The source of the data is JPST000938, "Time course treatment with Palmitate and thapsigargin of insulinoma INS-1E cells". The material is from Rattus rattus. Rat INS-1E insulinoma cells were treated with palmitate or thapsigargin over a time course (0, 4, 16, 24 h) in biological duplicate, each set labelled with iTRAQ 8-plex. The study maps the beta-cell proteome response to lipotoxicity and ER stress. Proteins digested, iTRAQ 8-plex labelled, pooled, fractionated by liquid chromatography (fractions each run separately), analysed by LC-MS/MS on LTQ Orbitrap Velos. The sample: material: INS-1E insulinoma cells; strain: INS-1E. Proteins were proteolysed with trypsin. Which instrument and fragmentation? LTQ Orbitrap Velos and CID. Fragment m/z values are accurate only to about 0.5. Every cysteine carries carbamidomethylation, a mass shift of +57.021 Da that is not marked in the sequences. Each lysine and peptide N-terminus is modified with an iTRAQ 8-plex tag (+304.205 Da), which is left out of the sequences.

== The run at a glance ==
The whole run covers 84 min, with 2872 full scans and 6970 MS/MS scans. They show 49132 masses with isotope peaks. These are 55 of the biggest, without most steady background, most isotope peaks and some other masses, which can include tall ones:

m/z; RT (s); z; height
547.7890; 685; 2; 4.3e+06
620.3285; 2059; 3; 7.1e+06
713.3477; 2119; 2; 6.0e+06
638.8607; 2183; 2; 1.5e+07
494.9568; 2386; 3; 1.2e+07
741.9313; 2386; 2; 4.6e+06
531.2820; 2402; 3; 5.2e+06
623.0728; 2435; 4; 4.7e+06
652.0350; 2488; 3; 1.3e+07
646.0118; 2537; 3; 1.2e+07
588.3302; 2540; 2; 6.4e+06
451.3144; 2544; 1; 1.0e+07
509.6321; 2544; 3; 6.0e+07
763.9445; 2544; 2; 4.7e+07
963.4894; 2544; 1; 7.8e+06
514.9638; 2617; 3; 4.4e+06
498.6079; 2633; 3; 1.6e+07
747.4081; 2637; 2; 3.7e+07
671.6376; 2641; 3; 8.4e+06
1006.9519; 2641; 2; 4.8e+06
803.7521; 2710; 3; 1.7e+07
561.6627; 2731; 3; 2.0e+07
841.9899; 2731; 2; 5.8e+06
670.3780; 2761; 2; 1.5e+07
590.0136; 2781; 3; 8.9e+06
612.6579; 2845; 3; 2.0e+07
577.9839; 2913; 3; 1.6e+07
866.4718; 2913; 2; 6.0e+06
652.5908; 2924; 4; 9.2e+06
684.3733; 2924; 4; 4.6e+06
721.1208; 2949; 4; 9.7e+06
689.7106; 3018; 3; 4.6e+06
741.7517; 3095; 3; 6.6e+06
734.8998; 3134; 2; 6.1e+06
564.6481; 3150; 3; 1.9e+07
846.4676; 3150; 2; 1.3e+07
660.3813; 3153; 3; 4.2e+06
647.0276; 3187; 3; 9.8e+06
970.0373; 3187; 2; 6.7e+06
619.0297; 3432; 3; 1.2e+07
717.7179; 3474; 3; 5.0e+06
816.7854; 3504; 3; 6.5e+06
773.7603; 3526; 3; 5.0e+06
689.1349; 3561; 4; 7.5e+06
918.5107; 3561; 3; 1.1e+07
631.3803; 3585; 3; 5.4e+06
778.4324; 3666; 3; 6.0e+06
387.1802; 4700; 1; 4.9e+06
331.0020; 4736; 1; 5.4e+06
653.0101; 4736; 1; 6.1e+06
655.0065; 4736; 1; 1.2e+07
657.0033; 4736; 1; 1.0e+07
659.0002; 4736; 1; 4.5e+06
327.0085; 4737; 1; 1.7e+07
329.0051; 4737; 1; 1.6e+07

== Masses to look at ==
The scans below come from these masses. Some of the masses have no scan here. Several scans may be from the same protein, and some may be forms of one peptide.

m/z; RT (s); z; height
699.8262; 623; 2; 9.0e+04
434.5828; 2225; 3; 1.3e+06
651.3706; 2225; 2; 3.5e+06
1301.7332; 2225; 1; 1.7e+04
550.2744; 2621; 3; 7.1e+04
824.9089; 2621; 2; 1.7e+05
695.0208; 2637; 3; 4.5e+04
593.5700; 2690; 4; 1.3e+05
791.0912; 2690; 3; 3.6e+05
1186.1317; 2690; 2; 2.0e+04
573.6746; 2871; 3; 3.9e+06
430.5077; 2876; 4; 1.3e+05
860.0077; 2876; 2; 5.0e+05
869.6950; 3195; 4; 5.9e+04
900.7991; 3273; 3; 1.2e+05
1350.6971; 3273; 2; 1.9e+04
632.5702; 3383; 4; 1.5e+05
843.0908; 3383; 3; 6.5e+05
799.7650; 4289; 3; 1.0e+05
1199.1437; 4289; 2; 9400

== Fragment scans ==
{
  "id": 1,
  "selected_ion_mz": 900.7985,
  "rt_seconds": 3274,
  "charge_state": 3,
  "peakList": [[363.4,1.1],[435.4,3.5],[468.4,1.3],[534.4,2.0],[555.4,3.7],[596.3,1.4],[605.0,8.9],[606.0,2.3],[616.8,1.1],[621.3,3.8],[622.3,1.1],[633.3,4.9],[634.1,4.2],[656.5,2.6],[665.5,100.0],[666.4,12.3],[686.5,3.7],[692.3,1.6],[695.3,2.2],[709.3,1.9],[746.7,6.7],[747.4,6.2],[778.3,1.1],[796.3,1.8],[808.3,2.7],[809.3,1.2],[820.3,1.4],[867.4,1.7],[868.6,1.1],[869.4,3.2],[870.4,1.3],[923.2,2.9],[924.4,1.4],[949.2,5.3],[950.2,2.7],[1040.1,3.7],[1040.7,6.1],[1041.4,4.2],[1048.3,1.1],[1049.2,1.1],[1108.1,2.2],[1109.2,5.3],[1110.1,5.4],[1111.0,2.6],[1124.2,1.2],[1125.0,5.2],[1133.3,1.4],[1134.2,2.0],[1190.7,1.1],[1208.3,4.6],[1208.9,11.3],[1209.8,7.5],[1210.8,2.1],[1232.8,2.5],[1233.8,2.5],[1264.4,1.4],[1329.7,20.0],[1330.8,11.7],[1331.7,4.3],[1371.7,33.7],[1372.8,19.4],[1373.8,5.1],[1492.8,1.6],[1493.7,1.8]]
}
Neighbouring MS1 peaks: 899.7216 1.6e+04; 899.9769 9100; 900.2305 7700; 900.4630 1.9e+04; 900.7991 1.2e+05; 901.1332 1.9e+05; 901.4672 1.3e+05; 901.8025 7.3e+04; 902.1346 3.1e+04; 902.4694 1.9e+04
Candidate sequences: {"YQVLDGEVYPPSVEQASVLM[Oxidation]R": 0.99}
Peaks accounted for:
435.4	y3
534.4	y4
621.3	y5
1232.8	y11
1329.7	y12
665.5	y12²⁺
746.7	y13²⁺
695.3	b3
808.3	b4
1208.9	b8
605.0	b8²⁺
1371.7	b9
1040.7	b16²⁺
656.5	y12-H2O²⁺
1108.1	y20-H2O²⁺
622.3	y5 13C
809.3	b4 13C
1209.8	b8 13C
1330.8	y12 13C
1372.8	b9 13C

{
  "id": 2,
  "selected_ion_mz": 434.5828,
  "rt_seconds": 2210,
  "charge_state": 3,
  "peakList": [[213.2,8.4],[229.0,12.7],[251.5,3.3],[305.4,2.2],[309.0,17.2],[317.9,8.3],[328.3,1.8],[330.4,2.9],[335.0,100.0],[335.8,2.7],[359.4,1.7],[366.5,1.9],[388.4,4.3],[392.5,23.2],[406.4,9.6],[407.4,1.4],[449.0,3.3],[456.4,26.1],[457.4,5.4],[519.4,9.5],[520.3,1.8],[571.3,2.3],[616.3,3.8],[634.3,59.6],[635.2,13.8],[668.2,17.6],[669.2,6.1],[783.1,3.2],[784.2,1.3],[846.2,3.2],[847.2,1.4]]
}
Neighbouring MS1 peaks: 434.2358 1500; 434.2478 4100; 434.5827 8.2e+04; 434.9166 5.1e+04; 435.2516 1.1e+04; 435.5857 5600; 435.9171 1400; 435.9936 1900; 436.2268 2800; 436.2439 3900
Candidate sequences: {"TLDPDPAIR": 0.99}
Peaks accounted for:
456.4	y4
229.0	y4²⁺
571.3	y5
668.2	y6
335.0	y6²⁺
783.1	y7
392.5	y7²⁺
449.0	y8²⁺
406.4	b1
519.4	b2
634.3	b3
317.9	b3²⁺
846.2	b5
616.3	b3-H2O
407.4	b1 13C
457.4	y4 13C
520.3	b2 13C
635.2	b3 13C
669.2	y6 13C
784.2	y7 13C
847.2	b5 13C

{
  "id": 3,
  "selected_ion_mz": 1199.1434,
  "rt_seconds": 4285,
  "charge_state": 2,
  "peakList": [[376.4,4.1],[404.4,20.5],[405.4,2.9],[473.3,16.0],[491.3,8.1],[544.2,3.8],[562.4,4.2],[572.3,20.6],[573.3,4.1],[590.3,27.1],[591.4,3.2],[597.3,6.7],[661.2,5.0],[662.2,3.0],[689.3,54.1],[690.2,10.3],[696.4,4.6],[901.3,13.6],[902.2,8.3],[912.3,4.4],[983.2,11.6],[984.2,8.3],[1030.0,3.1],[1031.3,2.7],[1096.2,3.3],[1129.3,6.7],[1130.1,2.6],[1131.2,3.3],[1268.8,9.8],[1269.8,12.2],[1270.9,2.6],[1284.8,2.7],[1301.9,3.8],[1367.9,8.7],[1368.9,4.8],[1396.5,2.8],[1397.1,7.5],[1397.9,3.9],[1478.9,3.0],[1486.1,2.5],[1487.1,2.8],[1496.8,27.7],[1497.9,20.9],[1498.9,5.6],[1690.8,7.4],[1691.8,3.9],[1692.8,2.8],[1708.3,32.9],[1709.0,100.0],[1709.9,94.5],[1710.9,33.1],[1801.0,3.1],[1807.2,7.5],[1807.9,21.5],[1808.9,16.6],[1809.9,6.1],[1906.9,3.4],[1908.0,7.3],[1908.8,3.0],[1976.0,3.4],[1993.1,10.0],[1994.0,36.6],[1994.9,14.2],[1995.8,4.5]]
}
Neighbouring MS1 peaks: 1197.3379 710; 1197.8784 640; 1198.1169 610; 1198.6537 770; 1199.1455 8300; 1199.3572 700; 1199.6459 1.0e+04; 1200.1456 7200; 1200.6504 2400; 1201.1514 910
Candidate sequences: {"VSVVPDEVATIASEVTSFSR": 0.99}
Peaks accounted for:
597.3	y5
696.4	y6
912.3	y8
983.2	y9
1268.8	y12
1367.9	y13
1496.8	y14
1709.0	y16
1807.9	y17
1906.9	y18
1994.0	y19
404.4	b1
491.3	b2
590.3	b3
689.3	b4
901.3	b6
1301.9	b10
1801.0	b15
1478.9	y14-H2O
1690.8	y16-H2O
1976.0	y19-H2O
473.3	b2-H2O
572.3	b3-H2O
376.4	a1
562.4	a3
405.4	b1 13C
573.3	b3-H2O 13C
591.4	b3 13C
690.2	b4 13C
902.2	b6 13C
984.2	y9 13C
1368.9	y13 13C
1497.9	y14 13C
1709.9	y16 13C
1808.9	y17 13C
1994.9	y19 13C

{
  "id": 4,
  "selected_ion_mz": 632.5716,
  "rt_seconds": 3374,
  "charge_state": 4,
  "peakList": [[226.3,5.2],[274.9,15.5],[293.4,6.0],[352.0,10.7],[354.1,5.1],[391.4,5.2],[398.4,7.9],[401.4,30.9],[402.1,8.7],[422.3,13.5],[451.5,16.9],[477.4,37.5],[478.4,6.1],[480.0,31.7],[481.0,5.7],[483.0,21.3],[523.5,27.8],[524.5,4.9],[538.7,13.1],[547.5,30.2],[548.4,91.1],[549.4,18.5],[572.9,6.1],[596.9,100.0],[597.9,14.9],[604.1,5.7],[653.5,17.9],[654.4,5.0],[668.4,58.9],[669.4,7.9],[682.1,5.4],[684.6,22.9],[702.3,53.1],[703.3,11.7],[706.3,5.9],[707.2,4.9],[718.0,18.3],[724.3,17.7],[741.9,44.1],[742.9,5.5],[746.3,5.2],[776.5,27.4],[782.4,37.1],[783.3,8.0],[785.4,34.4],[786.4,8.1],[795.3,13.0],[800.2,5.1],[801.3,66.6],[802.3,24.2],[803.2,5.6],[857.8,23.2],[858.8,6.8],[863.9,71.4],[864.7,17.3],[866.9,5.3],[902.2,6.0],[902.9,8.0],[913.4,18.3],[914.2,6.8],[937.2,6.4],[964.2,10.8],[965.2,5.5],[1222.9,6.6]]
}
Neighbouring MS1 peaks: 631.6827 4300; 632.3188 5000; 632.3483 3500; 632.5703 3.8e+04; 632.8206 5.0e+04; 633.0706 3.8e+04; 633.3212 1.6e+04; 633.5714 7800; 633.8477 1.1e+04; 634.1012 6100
Candidate sequences: {"GDPQVYEELFSYACP[Oxidation]K": 0.70}
Peaks accounted for:
451.5	y1
226.3	y1²⁺
724.3	y3
795.3	y4
398.4	y4²⁺
480.0	y5²⁺
523.5	y6²⁺
596.9	y7²⁺
653.5	y8²⁺
718.0	y9²⁺
782.4	y10²⁺
863.9	y11²⁺
913.4	y12²⁺
477.4	b2
702.3	b4
801.3	b5
401.4	b5²⁺
964.2	b6
483.0	b6²⁺
668.4	b9²⁺
741.9	b10²⁺
785.4	b11²⁺
866.9	b12²⁺
706.3	y3-H2O
776.5	b11-H2O²⁺
857.8	b12-H2O²⁺
478.4	b2 13C
703.3	b4 13C
802.3	b5 13C
965.2	b6 13C

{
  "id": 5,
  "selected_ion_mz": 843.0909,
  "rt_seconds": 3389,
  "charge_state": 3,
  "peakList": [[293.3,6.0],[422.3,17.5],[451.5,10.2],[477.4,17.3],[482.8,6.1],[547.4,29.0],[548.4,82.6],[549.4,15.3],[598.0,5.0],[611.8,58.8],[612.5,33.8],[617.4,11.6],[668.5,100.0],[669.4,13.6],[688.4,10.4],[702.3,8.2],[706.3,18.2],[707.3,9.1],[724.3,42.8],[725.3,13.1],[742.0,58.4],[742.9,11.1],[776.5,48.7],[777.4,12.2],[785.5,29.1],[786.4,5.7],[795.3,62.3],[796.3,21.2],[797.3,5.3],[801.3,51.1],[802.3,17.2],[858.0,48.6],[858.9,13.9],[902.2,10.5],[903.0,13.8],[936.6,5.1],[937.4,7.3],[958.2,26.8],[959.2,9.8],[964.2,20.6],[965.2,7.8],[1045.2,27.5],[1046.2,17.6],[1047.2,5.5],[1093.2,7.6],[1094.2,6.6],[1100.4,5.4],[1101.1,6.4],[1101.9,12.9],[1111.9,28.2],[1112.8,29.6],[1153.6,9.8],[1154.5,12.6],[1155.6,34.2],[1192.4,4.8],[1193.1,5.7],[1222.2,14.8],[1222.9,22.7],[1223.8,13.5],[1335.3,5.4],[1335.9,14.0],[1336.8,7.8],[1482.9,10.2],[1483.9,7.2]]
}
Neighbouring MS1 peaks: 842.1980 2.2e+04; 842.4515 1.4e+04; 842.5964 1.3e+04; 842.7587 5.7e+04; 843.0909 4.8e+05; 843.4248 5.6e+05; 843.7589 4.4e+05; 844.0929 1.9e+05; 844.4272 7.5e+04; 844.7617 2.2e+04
Candidate sequences: {"GDPQVYEELFSYACP[Oxidation]K": 0.75}
Peaks accounted for:
724.3	y3
795.3	y4
958.2	y5
1045.2	y6
1192.4	y7
702.3	b4
801.3	b5
964.2	b6
482.8	b6²⁺
1093.2	b7
611.8	b8²⁺
668.5	b9²⁺
742.0	b10²⁺
785.5	b11²⁺
902.2	b13²⁺
706.3	y3-H2O
776.5	b11-H2O²⁺
858.0	b12-H2O²⁺
707.3	y3-H2O 13C
725.3	y3 13C
796.3	y4 13C
802.3	b5 13C
959.2	y5 13C
965.2	b6 13C
1046.2	y6 13C
1094.2	b7 13C

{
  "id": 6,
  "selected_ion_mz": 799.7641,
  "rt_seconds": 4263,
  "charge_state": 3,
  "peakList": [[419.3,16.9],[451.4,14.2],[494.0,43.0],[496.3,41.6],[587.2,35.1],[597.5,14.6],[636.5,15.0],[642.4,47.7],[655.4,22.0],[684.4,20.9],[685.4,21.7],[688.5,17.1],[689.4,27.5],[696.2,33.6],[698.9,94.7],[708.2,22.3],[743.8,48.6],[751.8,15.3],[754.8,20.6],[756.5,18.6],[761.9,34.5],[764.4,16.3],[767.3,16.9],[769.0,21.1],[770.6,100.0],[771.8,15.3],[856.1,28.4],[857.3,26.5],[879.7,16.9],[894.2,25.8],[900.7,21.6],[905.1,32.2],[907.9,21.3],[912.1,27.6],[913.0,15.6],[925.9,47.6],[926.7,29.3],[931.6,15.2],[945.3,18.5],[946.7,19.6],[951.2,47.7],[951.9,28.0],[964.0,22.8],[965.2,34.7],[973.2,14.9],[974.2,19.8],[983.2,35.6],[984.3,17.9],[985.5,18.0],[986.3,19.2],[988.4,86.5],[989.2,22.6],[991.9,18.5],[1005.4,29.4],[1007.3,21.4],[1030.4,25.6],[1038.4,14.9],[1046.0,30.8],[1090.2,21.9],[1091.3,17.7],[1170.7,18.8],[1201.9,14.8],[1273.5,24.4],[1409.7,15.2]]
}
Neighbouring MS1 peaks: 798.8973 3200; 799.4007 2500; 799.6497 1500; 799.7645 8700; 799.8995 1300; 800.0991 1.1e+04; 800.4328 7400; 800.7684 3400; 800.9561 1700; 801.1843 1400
The same neutral mass as scan 3, at another charge and at about the same time. Recurring here: scan 3's b4, y6, y8 and y9.
Candidate sequences: {"VSVVPDEVATIASEVTSFSR": 0.90}
Peaks accounted for:
496.3	y4
696.2	y6
912.1	y8
983.2	y9
684.4	y13²⁺
689.4	b4
1030.4	b7
708.2	b11²⁺
743.8	b12²⁺
951.2	b16²⁺
642.4	b10-H2O²⁺
698.9	b11-H2O²⁺
913.0	y8 13C
984.3	y9 13C

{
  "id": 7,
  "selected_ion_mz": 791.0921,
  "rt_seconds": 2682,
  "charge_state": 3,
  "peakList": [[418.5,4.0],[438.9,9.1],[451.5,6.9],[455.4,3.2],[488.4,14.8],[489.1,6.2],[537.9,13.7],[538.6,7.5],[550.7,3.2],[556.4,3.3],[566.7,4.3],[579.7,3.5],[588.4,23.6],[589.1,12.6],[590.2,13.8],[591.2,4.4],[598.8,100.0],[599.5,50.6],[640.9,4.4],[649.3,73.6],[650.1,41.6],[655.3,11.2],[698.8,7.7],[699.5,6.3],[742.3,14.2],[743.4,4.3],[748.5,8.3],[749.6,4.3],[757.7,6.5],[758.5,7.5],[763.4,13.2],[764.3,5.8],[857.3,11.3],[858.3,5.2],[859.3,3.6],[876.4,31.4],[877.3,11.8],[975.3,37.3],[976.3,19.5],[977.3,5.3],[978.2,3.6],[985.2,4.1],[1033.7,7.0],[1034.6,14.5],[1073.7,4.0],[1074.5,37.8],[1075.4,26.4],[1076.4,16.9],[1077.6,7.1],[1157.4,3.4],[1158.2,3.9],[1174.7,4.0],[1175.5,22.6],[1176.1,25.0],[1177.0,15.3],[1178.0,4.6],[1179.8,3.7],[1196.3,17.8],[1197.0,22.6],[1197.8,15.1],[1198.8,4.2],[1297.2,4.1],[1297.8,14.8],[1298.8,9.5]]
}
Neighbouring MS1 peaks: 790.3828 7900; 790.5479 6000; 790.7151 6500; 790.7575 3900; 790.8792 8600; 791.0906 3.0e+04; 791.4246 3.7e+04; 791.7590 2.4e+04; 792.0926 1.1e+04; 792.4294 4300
Candidate sequences: {"LSEEIVVTPNQDSGM[Oxidation]K": 0.99}
Peaks accounted for:
655.3	y3
742.3	y4
857.3	y5
1196.3	y8
598.8	y8²⁺
649.3	y9²⁺
698.8	y10²⁺
748.5	y11²⁺
763.4	b4
876.4	b5
438.9	b5²⁺
975.3	b6
488.4	b6²⁺
1074.5	b7
537.9	b7²⁺
1175.5	b8
588.4	b8²⁺
743.4	y4 13C
764.3	b4 13C
877.3	b5 13C
976.3	b6 13C
1075.4	b7 13C

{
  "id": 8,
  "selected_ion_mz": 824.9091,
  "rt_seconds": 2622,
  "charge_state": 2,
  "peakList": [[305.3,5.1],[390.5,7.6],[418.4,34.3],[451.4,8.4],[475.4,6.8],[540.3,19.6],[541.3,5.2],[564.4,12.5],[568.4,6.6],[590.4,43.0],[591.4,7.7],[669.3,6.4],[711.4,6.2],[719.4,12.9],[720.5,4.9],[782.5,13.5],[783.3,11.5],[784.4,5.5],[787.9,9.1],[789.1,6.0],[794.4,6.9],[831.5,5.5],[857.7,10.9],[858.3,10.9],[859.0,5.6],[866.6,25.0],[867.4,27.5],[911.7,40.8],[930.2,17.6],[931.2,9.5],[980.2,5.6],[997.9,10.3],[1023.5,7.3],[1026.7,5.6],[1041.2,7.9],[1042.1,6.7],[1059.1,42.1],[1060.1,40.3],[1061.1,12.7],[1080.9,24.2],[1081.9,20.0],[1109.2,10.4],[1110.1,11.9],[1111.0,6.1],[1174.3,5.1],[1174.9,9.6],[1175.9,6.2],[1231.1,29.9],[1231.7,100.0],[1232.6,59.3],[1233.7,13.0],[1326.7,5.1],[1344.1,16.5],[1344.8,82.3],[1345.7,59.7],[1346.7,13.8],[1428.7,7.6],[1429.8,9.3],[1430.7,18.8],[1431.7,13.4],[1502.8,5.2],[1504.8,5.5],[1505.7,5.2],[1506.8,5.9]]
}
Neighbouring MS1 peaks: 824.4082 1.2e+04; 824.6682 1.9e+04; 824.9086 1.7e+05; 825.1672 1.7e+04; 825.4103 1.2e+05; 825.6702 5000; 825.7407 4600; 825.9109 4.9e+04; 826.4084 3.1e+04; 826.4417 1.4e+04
Candidate sequences: {"IGDEFNETYTR": 0.99}
Peaks accounted for:
540.3	y4
669.3	y5
930.2	y7
1059.1	y8
1231.7	y10
418.4	b1
475.4	b2
590.4	b3
719.4	b4
866.6	b5
390.5	a1
541.3	y4 13C
591.4	b3 13C
720.5	b4 13C
931.2	y7 13C
1232.6	y10 13C

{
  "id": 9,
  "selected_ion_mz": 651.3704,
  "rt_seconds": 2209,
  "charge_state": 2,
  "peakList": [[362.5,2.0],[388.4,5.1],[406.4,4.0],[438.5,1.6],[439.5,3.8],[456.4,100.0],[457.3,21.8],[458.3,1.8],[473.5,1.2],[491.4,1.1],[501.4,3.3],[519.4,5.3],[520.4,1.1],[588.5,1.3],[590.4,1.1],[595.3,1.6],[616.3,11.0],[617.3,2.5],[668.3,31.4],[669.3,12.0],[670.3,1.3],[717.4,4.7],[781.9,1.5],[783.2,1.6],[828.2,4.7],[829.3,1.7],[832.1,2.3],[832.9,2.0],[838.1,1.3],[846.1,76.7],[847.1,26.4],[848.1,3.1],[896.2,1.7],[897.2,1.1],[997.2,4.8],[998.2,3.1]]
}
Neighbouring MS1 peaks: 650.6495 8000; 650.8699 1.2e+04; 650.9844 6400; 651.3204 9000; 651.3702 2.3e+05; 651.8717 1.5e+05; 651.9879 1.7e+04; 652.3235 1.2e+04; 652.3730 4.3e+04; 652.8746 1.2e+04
Same neutral mass as scan 2, at another charge and at about the same time. Recurring here: that scan's b1, b2, b5, y4 and y6.
Candidate sequences: {"TLDPDPAIR": 0.98}
Peaks accounted for:
456.4	y4
668.3	y6
406.4	b1
519.4	b2
846.1	b5
501.4	b2-H2O
616.3	b3-H2O
828.2	b5-H2O
457.3	y4 13C
520.4	b2 13C
617.3	b3-H2O 13C
669.3	y6 13C
829.3	b5-H2O 13C
847.1	b5 13C

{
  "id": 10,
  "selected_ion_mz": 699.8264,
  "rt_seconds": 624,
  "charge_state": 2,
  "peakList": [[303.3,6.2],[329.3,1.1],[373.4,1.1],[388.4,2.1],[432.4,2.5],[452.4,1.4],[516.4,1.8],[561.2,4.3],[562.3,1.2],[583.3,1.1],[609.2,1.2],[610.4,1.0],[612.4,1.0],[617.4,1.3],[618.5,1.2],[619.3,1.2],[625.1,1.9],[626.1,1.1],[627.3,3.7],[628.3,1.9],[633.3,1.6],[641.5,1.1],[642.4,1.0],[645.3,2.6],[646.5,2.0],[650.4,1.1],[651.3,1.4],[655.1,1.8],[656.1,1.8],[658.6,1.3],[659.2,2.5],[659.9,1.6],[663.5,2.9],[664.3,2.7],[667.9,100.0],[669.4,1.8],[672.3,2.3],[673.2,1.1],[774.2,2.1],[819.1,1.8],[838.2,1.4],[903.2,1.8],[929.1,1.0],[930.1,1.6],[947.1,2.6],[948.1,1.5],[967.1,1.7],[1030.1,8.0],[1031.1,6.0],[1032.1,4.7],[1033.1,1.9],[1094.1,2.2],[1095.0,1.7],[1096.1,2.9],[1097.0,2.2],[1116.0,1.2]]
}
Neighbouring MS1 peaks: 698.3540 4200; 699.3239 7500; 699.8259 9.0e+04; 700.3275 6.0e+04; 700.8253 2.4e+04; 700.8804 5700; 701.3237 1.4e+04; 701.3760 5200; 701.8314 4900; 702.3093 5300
Candidate sequences: {"M[Oxidation]QEEEEQR": 0.90}
Peaks accounted for:
303.3	y2
432.4	y3
561.2	y4
672.3	y5-H2O
673.2	y5-H2O 13C

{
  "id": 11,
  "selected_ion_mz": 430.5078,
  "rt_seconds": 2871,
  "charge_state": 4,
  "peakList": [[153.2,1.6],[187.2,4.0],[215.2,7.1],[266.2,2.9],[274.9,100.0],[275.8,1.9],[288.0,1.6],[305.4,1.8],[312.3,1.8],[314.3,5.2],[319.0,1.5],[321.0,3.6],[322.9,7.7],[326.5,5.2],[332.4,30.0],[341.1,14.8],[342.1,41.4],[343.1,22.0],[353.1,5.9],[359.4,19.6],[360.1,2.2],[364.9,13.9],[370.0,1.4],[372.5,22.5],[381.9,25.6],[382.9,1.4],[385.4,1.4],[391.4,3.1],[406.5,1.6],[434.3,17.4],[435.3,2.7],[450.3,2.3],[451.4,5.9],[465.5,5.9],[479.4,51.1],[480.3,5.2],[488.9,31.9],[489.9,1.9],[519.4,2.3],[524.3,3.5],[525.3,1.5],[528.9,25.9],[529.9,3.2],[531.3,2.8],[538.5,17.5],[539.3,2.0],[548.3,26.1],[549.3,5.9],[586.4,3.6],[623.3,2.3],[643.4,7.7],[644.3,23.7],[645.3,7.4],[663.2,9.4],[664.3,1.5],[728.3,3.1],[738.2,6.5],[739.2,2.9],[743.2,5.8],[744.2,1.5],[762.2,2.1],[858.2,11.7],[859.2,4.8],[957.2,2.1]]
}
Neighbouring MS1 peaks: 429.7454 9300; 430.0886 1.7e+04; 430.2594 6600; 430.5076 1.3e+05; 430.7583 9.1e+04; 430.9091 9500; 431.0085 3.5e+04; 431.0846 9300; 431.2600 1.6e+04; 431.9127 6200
Candidate sequences: {"EPLVDVVDPK": 0.99}
Peaks accounted for:
451.4	y1
548.3	y2
274.9	y2²⁺
663.2	y3
332.4	y3²⁺
381.9	y4²⁺
488.9	y6²⁺
538.5	y7²⁺
643.4	y9²⁺
644.3	b3
858.2	b5
479.4	b6²⁺
528.9	b7²⁺
434.3	b1 or y1-NH3
549.3	y2 13C
664.3	y3 13C
859.2	b5 13C

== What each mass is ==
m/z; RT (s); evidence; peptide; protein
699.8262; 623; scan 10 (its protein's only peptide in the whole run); M[Oxidation]QEEEEQR; Espn (rests on one peptide)
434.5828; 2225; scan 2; TLDPDPAIR; Cse1l
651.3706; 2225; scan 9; TLDPDPAIR; Cse1l
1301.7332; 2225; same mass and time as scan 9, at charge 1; TLDPDPAIR; Cse1l
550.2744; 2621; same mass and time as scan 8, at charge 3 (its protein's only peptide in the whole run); IGDEFNETYTR; Bcl2l11 (rests on one peptide)
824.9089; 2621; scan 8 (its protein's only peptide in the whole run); IGDEFNETYTR; Bcl2l11 (rests on one peptide)
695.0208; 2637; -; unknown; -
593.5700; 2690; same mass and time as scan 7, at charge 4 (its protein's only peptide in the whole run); LSEEIVVTPNQDSGM[Oxidation]K; Zc3h14 (rests on one peptide)
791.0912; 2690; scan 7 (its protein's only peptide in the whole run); LSEEIVVTPNQDSGM[Oxidation]K; Zc3h14 (rests on one peptide)
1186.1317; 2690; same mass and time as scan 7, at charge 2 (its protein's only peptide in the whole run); LSEEIVVTPNQDSGM[Oxidation]K; Zc3h14 (rests on one peptide)
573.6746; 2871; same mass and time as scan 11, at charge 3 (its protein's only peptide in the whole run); EPLVDVVDPK; Prmt1 (rests on one peptide)
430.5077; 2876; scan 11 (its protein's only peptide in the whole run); EPLVDVVDPK; Prmt1 (rests on one peptide)
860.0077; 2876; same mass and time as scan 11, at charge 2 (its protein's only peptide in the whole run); EPLVDVVDPK; Prmt1 (rests on one peptide)
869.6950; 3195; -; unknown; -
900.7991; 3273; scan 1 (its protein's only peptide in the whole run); YQVLDGEVYPPSVEQASVLM[Oxidation]R; Ptgs1 (rests on one peptide)
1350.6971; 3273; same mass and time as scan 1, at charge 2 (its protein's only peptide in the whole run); YQVLDGEVYPPSVEQASVLM[Oxidation]R; Ptgs1 (rests on one peptide)
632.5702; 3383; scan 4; GDPQVYEELFSYACP[Oxidation]K (uncertain); Eif3l, if the peptide is right
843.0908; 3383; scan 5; GDPQVYEELFSYACP[Oxidation]K (uncertain); Eif3l, if the peptide is right
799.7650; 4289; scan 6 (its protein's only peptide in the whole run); VSVVPDEVATIASEVTSFSR; FAD synthase (A6J6F7) (rests on one peptide)
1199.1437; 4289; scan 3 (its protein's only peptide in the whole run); VSVVPDEVATIASEVTSFSR; FAD synthase (A6J6F7) (rests on one peptide)